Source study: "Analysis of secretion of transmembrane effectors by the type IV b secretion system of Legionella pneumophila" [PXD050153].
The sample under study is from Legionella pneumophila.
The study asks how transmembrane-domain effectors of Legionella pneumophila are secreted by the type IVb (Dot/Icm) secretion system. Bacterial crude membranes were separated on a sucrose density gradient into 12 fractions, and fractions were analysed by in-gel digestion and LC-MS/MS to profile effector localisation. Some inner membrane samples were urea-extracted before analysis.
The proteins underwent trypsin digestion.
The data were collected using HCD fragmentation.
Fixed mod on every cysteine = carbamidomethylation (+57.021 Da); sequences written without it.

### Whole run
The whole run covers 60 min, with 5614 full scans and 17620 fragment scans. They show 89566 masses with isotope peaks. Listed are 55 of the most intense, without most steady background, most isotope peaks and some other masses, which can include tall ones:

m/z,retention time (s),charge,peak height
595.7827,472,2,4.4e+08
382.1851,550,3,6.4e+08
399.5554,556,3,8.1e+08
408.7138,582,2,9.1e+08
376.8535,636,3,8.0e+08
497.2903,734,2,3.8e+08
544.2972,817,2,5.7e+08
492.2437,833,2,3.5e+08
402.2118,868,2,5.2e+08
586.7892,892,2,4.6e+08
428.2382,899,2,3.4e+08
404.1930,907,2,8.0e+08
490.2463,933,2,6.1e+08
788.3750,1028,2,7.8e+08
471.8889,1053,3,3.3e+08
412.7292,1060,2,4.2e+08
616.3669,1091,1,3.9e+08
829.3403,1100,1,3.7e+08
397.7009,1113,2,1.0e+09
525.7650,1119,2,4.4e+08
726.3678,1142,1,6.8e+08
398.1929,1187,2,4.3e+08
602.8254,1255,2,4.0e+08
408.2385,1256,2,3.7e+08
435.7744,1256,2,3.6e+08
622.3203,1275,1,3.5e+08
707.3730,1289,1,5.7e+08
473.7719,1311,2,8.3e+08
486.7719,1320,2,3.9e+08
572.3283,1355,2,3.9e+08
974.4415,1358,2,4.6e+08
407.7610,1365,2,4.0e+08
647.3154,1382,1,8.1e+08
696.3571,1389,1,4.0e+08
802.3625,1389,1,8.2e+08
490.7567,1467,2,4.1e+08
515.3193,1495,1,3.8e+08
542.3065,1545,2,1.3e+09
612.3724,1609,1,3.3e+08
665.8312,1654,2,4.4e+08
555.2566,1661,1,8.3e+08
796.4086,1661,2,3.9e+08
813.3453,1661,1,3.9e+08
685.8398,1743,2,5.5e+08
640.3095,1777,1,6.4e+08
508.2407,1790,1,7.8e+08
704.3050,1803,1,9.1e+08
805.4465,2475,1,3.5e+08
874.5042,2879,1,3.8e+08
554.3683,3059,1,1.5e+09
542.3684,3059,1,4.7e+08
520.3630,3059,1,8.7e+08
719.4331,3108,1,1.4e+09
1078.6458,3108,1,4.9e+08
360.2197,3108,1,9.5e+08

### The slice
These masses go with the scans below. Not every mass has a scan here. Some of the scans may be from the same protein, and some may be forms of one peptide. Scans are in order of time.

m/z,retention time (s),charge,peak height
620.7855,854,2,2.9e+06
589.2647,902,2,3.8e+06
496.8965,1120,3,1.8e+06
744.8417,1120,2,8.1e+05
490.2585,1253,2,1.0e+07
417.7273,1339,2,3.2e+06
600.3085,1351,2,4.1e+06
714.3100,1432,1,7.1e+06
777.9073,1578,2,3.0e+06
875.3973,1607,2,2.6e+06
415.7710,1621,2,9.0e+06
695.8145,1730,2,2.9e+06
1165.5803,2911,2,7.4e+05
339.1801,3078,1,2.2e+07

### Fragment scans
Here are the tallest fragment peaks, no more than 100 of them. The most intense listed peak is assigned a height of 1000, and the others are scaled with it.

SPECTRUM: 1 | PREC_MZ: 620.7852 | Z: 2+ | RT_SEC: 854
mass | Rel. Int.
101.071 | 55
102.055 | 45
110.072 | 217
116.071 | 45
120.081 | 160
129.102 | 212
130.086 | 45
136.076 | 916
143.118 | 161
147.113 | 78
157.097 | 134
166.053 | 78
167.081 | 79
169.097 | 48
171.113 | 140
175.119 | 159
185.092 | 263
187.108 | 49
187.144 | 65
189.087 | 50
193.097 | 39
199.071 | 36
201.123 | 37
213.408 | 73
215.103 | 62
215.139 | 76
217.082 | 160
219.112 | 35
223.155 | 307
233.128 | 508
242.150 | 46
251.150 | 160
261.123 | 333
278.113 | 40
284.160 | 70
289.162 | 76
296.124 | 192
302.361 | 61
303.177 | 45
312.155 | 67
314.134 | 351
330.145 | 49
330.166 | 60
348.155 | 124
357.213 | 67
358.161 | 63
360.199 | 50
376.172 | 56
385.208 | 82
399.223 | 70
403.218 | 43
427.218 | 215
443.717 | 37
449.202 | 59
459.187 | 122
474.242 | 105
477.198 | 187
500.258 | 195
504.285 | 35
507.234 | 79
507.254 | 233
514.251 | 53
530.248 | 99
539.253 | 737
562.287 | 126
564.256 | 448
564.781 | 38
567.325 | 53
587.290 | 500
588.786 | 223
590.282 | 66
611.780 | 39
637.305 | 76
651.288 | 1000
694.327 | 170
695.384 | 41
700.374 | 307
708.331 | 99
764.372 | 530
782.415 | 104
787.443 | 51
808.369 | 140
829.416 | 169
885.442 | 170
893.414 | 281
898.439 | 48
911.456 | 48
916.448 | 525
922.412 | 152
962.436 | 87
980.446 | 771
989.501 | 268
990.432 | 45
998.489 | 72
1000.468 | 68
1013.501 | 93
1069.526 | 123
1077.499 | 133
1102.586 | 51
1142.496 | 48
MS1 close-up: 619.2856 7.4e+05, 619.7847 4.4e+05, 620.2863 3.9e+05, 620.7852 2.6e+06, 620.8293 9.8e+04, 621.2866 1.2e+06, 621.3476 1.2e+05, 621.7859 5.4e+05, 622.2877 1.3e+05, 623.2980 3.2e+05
Assignments: 175.12 [y1 +R], 303.18 [y2 +Q], 507.23 [y4 +GM(+15.99)], 564.26 [y5 +G], 651.29 [y6 +S], 764.37 [y7 +L], 893.41 [y8 +E], 980.45 [y9 +S], 1077.50 [y10 +P], 539.25 [y10^2+], 261.12 [b2 +YP], 348.16 [b3 +S], 477.20 [b4 +E], 590.28 [b5 +L], 500.26 [y5-64], 587.29 [y6-64], 700.37 [y7-64], 829.42 [y8-64], 916.45 [y9-64], 962.44 [y9-18], 1013.50 [y10-64], 507.25 [y10-64^2+], 530.25 [y10-18^2+], 330.15 [b3-18], 459.19 [b4-18], 233.13 [a2], 449.20 [a4], 562.29 [a5], 588.79 [precursor-64^2+], 611.78 [precursor-18^2+], 157.10 [int(PS-28)], 167.08 [int(PS-18)], 185.09 [int(PS)], 189.09 [int(SE-28)], 199.07 [int(SE-18)], 201.12 [int(LS)], 217.08 [int(SE)], 296.12 [int(PSE-18)], 312.16 [int(SEL-18)], 314.13 [int(PSE)], 330.17 [int(SEL)], 427.22 [int(PSEL)], 514.25 [int(PSELS)], 101.07 [immonium Q], 102.06 [immonium E], 136.08 [immonium Y]
Suggested sequence: YPSELSGGM(+15.99)QR (prob. 0.99)
Source protein: ATP-binding cassette domain-containing protein (JBJ86_09740, A0AAN5T110)

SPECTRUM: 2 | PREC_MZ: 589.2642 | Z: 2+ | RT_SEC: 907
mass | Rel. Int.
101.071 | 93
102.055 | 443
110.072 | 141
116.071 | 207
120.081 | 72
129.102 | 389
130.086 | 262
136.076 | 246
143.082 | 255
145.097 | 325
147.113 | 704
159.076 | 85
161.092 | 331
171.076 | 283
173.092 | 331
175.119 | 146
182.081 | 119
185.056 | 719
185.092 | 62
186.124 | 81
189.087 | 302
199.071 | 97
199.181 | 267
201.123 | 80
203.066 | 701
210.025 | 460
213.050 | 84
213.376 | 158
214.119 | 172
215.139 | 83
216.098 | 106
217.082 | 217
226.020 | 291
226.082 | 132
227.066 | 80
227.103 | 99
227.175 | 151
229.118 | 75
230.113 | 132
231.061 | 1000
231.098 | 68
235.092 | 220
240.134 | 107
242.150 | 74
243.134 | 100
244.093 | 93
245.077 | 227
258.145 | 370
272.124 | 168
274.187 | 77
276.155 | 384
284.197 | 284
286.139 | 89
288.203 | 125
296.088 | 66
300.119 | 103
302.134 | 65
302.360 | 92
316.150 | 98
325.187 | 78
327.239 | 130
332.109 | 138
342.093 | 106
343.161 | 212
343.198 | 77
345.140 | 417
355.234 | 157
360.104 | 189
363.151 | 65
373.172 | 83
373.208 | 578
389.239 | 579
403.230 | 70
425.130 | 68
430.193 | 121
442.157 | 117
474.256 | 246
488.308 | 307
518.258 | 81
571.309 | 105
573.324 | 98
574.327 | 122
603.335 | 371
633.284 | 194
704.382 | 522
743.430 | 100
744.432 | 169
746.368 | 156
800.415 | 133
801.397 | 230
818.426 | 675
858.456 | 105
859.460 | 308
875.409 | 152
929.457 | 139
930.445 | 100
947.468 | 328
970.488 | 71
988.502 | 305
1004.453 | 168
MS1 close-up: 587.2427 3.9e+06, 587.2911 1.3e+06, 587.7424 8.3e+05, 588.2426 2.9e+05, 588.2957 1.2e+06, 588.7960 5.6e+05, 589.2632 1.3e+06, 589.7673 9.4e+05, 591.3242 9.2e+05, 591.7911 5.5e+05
Assignments: 147.11 [y1 +K], 276.16 [y2 +E], 389.24 [y3 +L], 488.31 [y4 +V], 603.34 [y5 +D], 704.38 [y6 +T], 818.43 [y7 +N], 947.47 [y8 +E], 231.06 [b2 +DD], 360.10 [b3 +E], 129.10 [y1-18], 130.09 [y1-17], 258.15 [y2-18], 800.42 [y7-18], 801.40 [y7-17], 929.46 [y8-18], 930.45 [y8-17], 213.05 [b2-18], 342.09 [b3-18], 203.07 [a2], 332.11 [a3], 316.15 [int(TDV)], 345.14 [int(ENT)], 430.19 [int(NTDV)], 102.06 [immonium E]
Suggested sequence: DDENTDVLEK (prob. 0.99)
Source protein: NAD-dependent ubiquitin ligase (JBJ86_15575, A0AAN5PKN9)

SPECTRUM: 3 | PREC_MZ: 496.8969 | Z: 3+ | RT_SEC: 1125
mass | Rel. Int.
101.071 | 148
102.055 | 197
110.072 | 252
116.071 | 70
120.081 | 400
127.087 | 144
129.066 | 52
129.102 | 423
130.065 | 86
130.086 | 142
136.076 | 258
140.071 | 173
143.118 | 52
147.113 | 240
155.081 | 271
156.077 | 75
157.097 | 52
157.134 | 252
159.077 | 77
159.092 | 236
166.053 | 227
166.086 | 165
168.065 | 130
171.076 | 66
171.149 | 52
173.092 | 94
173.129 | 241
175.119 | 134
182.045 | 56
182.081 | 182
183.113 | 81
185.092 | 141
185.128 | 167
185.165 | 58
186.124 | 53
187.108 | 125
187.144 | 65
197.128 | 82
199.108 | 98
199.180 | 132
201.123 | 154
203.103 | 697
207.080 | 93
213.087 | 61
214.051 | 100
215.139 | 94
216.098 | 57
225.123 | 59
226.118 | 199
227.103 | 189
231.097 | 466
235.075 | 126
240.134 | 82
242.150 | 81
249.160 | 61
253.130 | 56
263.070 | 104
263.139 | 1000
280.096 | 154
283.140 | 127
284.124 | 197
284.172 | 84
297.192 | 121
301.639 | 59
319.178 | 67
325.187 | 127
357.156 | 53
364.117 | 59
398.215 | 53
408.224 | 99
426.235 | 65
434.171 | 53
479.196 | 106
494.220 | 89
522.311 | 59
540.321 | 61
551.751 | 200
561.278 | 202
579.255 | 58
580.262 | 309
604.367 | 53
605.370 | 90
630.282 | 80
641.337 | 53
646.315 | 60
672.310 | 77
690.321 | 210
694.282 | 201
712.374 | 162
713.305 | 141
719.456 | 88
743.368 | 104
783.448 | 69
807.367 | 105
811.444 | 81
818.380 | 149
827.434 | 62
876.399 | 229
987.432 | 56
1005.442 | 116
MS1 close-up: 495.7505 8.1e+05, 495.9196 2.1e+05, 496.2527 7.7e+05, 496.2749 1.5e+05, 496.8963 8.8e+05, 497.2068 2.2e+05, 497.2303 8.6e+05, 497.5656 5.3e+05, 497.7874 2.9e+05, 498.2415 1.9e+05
Assignments: 147.11 [y1 +K], 284.17 [y2 +H], 398.22 [y3 +N], 561.28 [y4 +Y], 690.32 [y5 +E], 876.40 [y6 +W], 1005.44 [y7 +E], 551.75 [y8^2+ +P], 580.26 [y9^2+ +G], 231.10 [b2 +TE], 129.10 [y1-18], 130.09 [y1-17], 672.31 [y5-18], 987.43 [y7-18], 494.22 [y7-18^2+], 213.09 [b2-18], 203.10 [a2], 284.12 [int(GPE)], 479.20 [int(WEY)], 102.06 [immonium E], 110.07 [immonium H], 136.08 [immonium Y], 159.09 [immonium W]
Suggested sequence: TEVGPEWEYNHK (prob. 0.99)
Source protein: NAD-dependent ubiquitin ligase (JBJ86_15575, A0AAN5PKN9)

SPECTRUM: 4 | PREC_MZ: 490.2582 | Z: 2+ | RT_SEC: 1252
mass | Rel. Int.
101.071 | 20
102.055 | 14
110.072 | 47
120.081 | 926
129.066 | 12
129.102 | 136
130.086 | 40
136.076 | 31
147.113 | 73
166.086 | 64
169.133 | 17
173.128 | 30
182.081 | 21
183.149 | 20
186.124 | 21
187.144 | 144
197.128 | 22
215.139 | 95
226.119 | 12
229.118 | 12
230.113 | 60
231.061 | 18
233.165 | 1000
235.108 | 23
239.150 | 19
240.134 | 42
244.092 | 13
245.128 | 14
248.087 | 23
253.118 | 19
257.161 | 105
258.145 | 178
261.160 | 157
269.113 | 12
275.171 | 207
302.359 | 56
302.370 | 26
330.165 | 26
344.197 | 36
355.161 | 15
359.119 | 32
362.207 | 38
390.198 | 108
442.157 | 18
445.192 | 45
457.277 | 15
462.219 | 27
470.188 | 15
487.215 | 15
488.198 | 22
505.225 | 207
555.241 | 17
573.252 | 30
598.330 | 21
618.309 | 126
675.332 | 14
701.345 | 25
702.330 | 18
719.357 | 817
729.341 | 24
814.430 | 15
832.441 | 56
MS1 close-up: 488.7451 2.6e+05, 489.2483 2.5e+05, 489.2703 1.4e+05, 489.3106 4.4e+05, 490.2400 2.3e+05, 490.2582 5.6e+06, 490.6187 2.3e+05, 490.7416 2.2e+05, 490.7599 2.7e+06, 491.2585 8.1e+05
Assignments: 147.11 [y1 +K], 275.17 [y2 +Q], 390.20 [y3 +D], 505.23 [y4 +D], 253.12 [y4^2+], 618.31 [y5 +I], 719.36 [y6 +T], 832.44 [y7 +I], 261.16 [b2 +FI], 362.21 [b3 +T], 129.10 [y1-18], 130.09 [y1-17], 257.16 [y2-18], 258.15 [y2-17], 487.22 [y4-18], 488.20 [y4-17], 701.35 [y6-18], 702.33 [y6-17], 814.43 [y7-18], 344.20 [b3-18], 457.28 [b4-18], 233.17 [a2], 187.14 [int(IT-28)], 197.13 [int(IT-18)], 215.14 [int(IT)], 229.12 [int(ID)], 231.06 [int(DD)], 244.09 [int(DQ)], 330.17 [int(TID)], 359.12 [int(DDQ)], 445.19 [int(TIDD)], 101.07 [immonium Q], 120.08 [immonium F]
Suggested sequence: FITIDDQK (prob. 0.99)
Source protein: NAD-dependent ubiquitin ligase (JBJ86_15575, A0AAN5PKN9)

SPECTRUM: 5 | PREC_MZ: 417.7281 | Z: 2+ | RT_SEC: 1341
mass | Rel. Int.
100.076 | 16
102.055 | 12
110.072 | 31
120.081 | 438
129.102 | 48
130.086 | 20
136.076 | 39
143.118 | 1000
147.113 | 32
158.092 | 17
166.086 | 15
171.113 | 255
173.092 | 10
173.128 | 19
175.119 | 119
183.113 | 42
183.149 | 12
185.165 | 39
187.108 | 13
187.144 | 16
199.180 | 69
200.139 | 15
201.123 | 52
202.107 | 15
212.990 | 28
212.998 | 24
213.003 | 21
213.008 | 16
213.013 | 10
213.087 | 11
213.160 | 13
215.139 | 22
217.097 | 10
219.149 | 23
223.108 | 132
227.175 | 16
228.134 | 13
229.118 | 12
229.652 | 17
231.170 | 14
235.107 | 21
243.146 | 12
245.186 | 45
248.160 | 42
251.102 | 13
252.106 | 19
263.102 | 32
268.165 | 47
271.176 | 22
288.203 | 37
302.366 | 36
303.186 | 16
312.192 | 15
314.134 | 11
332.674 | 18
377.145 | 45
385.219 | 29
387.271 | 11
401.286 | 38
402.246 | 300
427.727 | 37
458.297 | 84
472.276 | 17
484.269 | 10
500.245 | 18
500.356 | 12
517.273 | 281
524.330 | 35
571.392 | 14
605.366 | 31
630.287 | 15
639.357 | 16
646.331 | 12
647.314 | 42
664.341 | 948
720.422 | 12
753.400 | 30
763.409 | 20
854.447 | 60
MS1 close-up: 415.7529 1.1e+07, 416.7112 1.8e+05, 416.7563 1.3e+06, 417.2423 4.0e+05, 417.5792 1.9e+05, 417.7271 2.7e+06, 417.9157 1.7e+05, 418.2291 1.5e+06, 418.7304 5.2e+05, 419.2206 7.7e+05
Assignments: 175.12 [y1 +R], 288.20 [y2 +L], 402.25 [y3 +N], 517.27 [y4 +D], 664.34 [y5 +F], 332.67 [y5^2+], 763.41 [y6 +V], 171.11 [b2 +AV], 158.09 [y1-17], 271.18 [y2-17], 385.22 [y3-17], 500.25 [y4-17], 646.33 [y5-18], 647.31 [y5-17], 143.12 [a2], 200.14 [int(NL-28)], 228.13 [int(NL)], 235.11 [int(FD-28)], 263.10 [int(FD)], 377.15 [int(FDN)], 120.08 [immonium F]
Suggested sequence: AVFDNLR (prob. 0.98)
Source protein: Enoyl-[acyl-carrier-protein] reductase [NADH] (fabI, Q9RE03)

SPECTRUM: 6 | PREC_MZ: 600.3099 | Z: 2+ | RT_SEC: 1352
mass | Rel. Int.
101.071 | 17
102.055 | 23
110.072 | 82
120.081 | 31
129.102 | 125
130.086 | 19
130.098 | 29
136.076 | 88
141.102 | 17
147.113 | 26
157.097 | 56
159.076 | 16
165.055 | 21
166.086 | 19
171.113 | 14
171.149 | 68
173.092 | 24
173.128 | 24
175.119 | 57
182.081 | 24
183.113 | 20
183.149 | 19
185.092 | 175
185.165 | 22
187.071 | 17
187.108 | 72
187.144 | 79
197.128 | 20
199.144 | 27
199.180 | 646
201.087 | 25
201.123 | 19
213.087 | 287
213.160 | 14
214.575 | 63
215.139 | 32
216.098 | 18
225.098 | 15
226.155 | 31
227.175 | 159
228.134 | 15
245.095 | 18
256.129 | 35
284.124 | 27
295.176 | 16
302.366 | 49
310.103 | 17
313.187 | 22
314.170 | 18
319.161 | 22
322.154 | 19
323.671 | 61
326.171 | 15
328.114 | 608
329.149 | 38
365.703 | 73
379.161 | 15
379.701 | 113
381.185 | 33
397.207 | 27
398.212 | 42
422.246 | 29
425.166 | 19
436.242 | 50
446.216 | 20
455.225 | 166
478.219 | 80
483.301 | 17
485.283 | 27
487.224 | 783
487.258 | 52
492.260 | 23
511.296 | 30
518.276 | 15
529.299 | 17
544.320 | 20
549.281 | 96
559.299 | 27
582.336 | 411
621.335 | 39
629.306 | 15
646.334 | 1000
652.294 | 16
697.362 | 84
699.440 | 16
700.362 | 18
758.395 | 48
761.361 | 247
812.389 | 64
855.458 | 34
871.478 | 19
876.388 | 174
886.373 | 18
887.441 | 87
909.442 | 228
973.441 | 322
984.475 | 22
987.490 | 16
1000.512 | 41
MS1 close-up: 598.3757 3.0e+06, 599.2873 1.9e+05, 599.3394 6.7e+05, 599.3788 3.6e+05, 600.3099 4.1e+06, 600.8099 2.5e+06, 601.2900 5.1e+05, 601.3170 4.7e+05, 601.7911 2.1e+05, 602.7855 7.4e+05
Assignments: 175.12 [y1 +R], 322.15 [y2 +M(+15.99)], 492.26 [y4 +GL], 549.28 [y5 +G], 646.33 [y6 +P], 323.67 [y6^2+], 761.36 [y7 +D], 381.19 [y7^2+], 876.39 [y8 +D], 973.44 [y9 +P], 487.22 [y9^2+], 227.18 [b2 +LI], 485.28 [y5-64], 582.34 [y6-64], 629.31 [y6-17], 697.36 [y7-64], 812.39 [y8-64], 909.44 [y9-64], 455.23 [y9-64^2+], 478.22 [y9-18^2+], 199.18 [a2], 171.11 [int(GL)], 185.09 [int(PD-28)], 213.09 [int(PD)], 228.13 [int(GGL)], 326.17 [int(IPD)], 328.11 [int(PDD)], 425.17 [int(PDDP)]
Suggested sequence: LIPDDPGGLM(+15.99)R (prob. 0.98)
Source protein: Tetratricopeptide repeat protein (JBJ86_04030, A0AAN5PHR2)

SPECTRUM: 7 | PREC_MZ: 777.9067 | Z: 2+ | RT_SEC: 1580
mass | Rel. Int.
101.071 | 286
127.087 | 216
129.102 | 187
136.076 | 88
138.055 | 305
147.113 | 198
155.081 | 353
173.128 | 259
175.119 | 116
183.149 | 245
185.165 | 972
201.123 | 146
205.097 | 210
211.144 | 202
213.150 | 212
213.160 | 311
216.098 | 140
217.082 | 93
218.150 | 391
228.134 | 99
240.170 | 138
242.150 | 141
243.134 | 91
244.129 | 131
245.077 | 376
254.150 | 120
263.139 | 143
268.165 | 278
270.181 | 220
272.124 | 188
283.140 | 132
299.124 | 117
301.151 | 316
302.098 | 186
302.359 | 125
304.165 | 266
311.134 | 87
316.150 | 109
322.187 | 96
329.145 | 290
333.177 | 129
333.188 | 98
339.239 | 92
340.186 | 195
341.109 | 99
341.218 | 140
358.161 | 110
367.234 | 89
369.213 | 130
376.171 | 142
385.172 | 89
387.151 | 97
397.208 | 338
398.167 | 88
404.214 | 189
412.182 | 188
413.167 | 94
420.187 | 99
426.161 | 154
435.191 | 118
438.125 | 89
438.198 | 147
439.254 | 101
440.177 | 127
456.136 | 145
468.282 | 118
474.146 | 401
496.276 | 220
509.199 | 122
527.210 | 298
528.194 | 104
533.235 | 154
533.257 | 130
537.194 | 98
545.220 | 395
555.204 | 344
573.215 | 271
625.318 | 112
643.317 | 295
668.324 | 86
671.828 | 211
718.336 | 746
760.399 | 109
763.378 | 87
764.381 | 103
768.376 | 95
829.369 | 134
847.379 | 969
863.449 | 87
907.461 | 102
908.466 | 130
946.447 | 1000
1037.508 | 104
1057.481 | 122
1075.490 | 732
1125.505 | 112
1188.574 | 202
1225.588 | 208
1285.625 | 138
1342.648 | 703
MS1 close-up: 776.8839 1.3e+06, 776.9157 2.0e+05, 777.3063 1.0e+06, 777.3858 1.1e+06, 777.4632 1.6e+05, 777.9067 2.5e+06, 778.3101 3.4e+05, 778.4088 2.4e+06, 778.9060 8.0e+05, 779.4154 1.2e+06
Assignments: 147.11 [y1 +K], 218.15 [y2 +A], 333.18 [y3 +D], 404.21 [y4 +A], 533.26 [y5 +E], 718.34 [y7 +GQ], 847.38 [y8 +E], 946.45 [y9 +V], 1075.49 [y10 +E], 1188.57 [y11 +L], 1285.63 [y12 +P], 643.32 [y12^2+], 1342.65 [y13 +G], 671.83 [y13^2+], 213.16 [b2 +IV], 270.18 [b3 +G], 367.23 [b4 +P], 129.10 [y1-18], 201.12 [y2-17], 316.15 [y3-17], 829.37 [y8-18], 1057.48 [y10-18], 185.17 [a2], 339.24 [a4], 254.15 [int(VGP)], 268.17 [int(GPL)], 311.13 [int(QEA-18)], 329.15 [int(QEA)], 340.19 [int(PLE)], 358.16 [int(EVE)], 387.15 [int(EADA)], 397.21 [int(GPLE)], 439.25 [int(PLEV)], 625.32 [int(PLEVEG)], 101.07 [immonium Q]
Suggested sequence: IVGPLEVEGQEADAK (prob. 0.99)
Source protein: NAD-dependent ubiquitin ligase (JBJ86_15575, A0AAN5PKN9)

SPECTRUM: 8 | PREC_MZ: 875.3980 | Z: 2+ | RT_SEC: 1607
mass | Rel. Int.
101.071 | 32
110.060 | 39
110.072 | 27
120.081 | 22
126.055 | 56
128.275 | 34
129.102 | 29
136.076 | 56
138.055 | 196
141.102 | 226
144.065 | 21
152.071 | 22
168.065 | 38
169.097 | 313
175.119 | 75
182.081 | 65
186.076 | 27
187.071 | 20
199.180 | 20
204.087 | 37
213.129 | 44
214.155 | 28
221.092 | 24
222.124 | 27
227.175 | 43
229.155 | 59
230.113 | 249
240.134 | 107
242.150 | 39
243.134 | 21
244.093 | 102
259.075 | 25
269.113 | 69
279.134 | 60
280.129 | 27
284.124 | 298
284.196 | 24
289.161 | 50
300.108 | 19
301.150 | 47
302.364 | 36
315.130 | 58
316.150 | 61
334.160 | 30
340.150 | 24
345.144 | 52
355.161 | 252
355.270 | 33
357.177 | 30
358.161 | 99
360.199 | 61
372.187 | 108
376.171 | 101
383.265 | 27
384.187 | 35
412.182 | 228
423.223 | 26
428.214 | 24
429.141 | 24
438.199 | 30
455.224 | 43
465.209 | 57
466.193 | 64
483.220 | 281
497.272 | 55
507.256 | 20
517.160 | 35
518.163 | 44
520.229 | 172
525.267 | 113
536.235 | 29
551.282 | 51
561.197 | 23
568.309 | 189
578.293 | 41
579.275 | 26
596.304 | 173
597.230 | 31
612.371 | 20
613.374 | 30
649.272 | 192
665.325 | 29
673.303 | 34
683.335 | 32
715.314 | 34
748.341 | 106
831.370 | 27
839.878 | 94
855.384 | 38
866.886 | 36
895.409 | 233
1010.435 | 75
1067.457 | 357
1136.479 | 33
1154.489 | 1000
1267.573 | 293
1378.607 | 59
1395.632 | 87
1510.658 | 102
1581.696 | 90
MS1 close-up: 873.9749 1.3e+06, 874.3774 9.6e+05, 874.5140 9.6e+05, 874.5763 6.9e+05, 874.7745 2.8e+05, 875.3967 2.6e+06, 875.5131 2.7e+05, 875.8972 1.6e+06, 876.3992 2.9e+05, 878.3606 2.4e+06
Assignments: 175.12 [y1 +R], 289.16 [y2 +N], 360.20 [y3 +A], 520.23 [y4 +C], 649.27 [y5 +E], 748.34 [y6 +V], 895.41 [y7 +F], 1010.44 [y8 +D], 1067.46 [y9 +G], 1154.49 [y10 +S], 1267.57 [y11 +I], 1395.63 [y12 +Q], 1510.66 [y13 +D], 1581.70 [y14 +A], 839.88 [y15^2+ +P], 169.10 [b2 +AP], 240.13 [b3 +A], 355.16 [b4 +D], 483.22 [b5 +Q], 596.30 [b6 +I], 683.34 [b7 +S], 855.38 [b9 +GD], 1136.48 [y10-18], 1378.61 [y12-17], 831.37 [y15-17^2+], 222.12 [b3-18], 465.21 [b5-18], 466.19 [b5-17], 578.29 [b6-18], 579.28 [b6-17], 665.33 [b7-18], 141.10 [a2], 455.22 [a5], 568.31 [a6], 866.89 [precursor-17^2+], 187.07 [int(AD)], 214.16 [int(QI-28)], 242.15 [int(QI)], 244.09 [int(DQ)], 284.12 [int(PAD)], 315.13 [int(ADQ)], 357.18 [int(DQI)], 412.18 [int(PADQ)], 428.21 [int(ADQI)], 525.27 [int(PADQI)], 101.07 [immonium Q], 120.08 [immonium F]
Suggested sequence: APADQISGDFVECANR (prob. 0.99)
Source protein: Enoyl-[acyl-carrier-protein] reductase [NADH] (fabI, Q9RE03)

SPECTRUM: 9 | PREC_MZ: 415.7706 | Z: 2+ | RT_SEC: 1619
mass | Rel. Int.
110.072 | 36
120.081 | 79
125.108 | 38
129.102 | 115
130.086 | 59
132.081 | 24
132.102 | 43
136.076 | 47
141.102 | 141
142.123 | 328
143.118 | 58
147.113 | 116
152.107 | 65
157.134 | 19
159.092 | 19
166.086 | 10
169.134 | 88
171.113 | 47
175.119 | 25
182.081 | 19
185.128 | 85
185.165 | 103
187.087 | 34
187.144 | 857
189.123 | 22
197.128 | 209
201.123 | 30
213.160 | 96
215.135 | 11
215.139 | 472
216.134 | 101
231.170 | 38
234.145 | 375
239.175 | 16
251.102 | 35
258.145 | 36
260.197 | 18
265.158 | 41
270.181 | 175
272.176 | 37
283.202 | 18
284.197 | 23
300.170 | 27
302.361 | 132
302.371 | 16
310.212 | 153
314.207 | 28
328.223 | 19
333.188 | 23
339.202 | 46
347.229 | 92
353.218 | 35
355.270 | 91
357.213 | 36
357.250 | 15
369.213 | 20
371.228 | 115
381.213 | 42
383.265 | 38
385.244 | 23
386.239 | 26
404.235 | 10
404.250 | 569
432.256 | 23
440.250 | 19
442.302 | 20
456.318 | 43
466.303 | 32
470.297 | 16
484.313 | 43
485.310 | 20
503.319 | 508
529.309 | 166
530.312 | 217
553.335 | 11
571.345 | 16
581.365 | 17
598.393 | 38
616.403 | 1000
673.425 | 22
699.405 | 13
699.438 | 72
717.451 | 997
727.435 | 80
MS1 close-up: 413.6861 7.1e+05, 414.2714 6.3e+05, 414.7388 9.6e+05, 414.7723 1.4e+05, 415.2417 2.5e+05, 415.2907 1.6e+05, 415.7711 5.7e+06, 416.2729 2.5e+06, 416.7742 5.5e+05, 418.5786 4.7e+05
Assignments: 147.11 [y1 +K], 234.15 [y2 +S], 347.23 [y3 +L], 404.25 [y4 +G], 503.32 [y5 +V], 616.40 [y6 +L], 717.45 [y7 +T], 215.14 [b2 +IT], 328.22 [b3 +L], 484.31 [b5 +VG], 129.10 [y1-18], 130.09 [y1-17], 216.13 [y2-18], 386.24 [y4-18], 485.31 [y5-18], 598.39 [y6-18], 699.44 [y7-18], 197.13 [b2-18], 310.21 [b3-18], 466.30 [b5-18], 187.14 [a2], 456.32 [a5], 143.12 [int(GL-28)], 171.11 [int(GL)], 185.17 [int(LV-28)], 201.12 [int(LS)], 213.16 [int(LV)], 258.15 [int(GLS)], 270.18 [int(LVG)], 314.21 [int(TLV)], 357.21 [int(VGLS)], 371.23 [int(TLVG)], 383.27 [int(LVGL)]
Suggested sequence: ITLVGLSK (prob. 0.99)
Source protein: ATP-binding cassette domain-containing protein (JBJ86_09740, A0AAN5T110)

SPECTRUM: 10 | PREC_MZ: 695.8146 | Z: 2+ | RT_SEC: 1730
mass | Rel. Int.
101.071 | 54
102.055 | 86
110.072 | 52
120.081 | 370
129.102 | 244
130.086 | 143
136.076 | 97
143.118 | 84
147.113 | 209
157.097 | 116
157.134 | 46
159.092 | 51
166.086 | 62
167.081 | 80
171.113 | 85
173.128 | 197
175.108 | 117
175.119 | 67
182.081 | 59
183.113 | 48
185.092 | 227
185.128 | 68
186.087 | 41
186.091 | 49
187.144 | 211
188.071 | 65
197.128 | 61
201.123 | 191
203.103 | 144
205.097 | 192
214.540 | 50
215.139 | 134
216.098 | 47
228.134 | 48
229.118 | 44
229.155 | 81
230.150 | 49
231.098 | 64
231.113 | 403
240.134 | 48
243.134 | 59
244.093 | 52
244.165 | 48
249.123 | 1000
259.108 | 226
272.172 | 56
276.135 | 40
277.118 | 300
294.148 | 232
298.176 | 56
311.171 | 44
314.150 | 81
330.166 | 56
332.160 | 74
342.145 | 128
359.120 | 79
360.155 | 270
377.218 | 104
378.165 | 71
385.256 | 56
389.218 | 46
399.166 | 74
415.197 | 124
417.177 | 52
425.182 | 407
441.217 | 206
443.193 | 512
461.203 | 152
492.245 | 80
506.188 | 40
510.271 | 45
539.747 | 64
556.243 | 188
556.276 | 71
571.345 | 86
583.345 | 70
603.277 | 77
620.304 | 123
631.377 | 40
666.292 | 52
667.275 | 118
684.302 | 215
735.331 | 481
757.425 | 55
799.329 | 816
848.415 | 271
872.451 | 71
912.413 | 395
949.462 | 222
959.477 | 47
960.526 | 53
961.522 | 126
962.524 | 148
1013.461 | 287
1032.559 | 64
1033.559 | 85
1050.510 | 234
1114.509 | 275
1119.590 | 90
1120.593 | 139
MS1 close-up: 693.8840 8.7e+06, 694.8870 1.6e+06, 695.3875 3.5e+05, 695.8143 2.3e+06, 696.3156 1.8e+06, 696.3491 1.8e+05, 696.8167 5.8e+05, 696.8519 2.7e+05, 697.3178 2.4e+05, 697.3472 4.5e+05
Assignments: 147.11 [y1 +K], 294.15 [y2 +M(+15.99)], 441.22 [y3 +F], 556.24 [y4 +D], 684.30 [y5 +Q], 799.33 [y6 +D], 912.41 [y7 +L], 1013.46 [y8 +T], 1114.51 [y9 +T], 277.12 [b2 +EF], 378.17 [b3 +T], 129.10 [y1-18], 130.09 [y1-17], 230.15 [y2-64], 276.14 [y2-18], 377.22 [y3-64], 492.25 [y4-64], 620.30 [y5-64], 666.29 [y5-18], 667.28 [y5-17], 735.33 [y6-64], 848.42 [y7-64], 949.46 [y8-64], 1050.51 [y9-64], 259.11 [b2-18], 360.16 [b3-18], 461.20 [b4-18], 102.06 [a1], 249.12 [a2], 330.17 [int(TLD)], 359.12 [int(DQD)], 506.19 [int(DQDF)], 101.07 [immonium Q], 120.08 [immonium F]
Suggested sequence: EFTTLDQDFM(+15.99)K (prob. 0.99)
Source protein: ATP-binding cassette domain-containing protein (JBJ86_09740, A0AAN5T110)

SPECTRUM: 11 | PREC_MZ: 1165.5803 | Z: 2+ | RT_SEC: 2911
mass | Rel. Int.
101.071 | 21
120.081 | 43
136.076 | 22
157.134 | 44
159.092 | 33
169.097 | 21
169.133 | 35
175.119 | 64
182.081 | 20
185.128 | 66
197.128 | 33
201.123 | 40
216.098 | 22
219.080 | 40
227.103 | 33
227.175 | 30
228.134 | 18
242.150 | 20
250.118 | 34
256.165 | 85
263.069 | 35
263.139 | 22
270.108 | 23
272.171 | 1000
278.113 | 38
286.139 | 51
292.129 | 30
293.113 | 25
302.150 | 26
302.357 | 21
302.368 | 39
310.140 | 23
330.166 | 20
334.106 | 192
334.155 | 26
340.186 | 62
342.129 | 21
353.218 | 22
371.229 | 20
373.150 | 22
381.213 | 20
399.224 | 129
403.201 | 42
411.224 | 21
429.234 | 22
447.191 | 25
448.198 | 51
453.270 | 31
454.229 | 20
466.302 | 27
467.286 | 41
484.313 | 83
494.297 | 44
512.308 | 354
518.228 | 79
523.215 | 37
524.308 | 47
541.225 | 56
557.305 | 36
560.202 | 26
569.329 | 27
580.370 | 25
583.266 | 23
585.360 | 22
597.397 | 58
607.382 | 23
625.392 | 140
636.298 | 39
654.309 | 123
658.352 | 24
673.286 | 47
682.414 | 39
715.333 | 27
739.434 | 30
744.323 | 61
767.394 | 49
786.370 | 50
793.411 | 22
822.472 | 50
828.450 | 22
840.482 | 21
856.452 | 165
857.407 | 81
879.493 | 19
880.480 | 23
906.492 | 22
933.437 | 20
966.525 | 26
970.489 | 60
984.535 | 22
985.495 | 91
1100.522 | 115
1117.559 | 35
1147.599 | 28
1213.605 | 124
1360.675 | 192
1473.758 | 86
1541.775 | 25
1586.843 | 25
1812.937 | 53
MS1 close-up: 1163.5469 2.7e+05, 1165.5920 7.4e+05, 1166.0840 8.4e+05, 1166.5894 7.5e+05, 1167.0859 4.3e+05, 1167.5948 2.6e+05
Assignments: 175.12 [y1 +R], 272.17 [y2 +P], 557.31 [y5 +GLD], 658.35 [y6 +T], 856.45 [y8 +PT], 985.50 [y9 +E], 1100.52 [y10 +D], 1213.61 [y11 +L], 1360.68 [y12 +F], 1473.76 [y13 +L], 1586.84 [y14 +L], 1812.94 [y16 +PE], 185.13 [b2 +AI], 256.17 [b3 +A], 403.20 [b4 +M(+15.99)], 518.23 [b5 +D], 744.32 [b7 +PE], 857.41 [b8 +L], 970.49 [b9 +L], 1117.56 [b10 +F], 454.23 [b5-64], 793.41 [b8-64], 906.49 [b9-64], 157.13 [a2], 219.08 [int(AM(+15.99))], 227.10 [int(PE)], 227.18 [int(LL)], 263.07 [int(M(+15.99)D)], 286.14 [int(GLD)], 334.11 [int(AM(+15.99)D)], 340.19 [int(PEL)], 342.13 [int(DPE)], 447.19 [int(IAM(+15.99)D)], 453.27 [int(PELL)], 120.08 [immonium F]
Suggested sequence: AIAM(+15.99)DPELLFLDEPTTGLDPR (prob. 0.99)
Source protein: ATP-binding cassette domain-containing protein (JBJ86_09740, A0AAN5T110)

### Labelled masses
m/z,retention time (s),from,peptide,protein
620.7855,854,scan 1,YPSELSGGM(+15.99)QR,ATP-binding cassette domain-containing protein (A0AAN5T110)
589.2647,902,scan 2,DDENTDVLEK,NAD-dependent ubiquitin ligase (A0AAN5PKN9)
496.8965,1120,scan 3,TEVGPEWEYNHK,NAD-dependent ubiquitin ligase (A0AAN5PKN9)
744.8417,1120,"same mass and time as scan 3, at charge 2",TEVGPEWEYNHK,NAD-dependent ubiquitin ligase (A0AAN5PKN9)
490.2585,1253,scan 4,FITIDDQK,NAD-dependent ubiquitin ligase (A0AAN5PKN9)
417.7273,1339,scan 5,AVFDNLR,fabI
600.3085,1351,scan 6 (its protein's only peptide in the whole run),LIPDDPGGLM(+15.99)R,Tetratricopeptide repeat protein (A0AAN5PHR2) (rests on one peptide)
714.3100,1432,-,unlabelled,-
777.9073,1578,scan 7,IVGPLEVEGQEADAK,NAD-dependent ubiquitin ligase (A0AAN5PKN9)
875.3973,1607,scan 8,APADQISGDFVECANR,fabI
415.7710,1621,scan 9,ITLVGLSK,ATP-binding cassette domain-containing protein (A0AAN5T110)
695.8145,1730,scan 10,EFTTLDQDFM(+15.99)K,ATP-binding cassette domain-containing protein (A0AAN5T110)
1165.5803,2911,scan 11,AIAM(+15.99)DPELLFLDEPTTGLDPR,ATP-binding cassette domain-containing protein (A0AAN5T110)
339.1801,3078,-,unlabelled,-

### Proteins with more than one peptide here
- Scans 1, 9, 10 and 11: 4 peptides of ATP-binding cassette domain-containing protein (JBJ86_09740, A0AAN5T110). These scans cover residues 109-119, 126-133, 139-149 and 156-176 of its 245 residues.
- Scans 2, 3, 4 and 7: 4 peptides of NAD-dependent ubiquitin ligase (JBJ86_15575, A0AAN5PKN9). These scans cover residues 26-37, 54-61, 268-282 and 360-369 of its 373 residues.
- Scans 5 and 8: 2 peptides of Enoyl-[acyl-carrier-protein] reductase [NADH] (fabI, Q9RE03). These scans cover residues 79-85 and 101-116 of its 268 residues.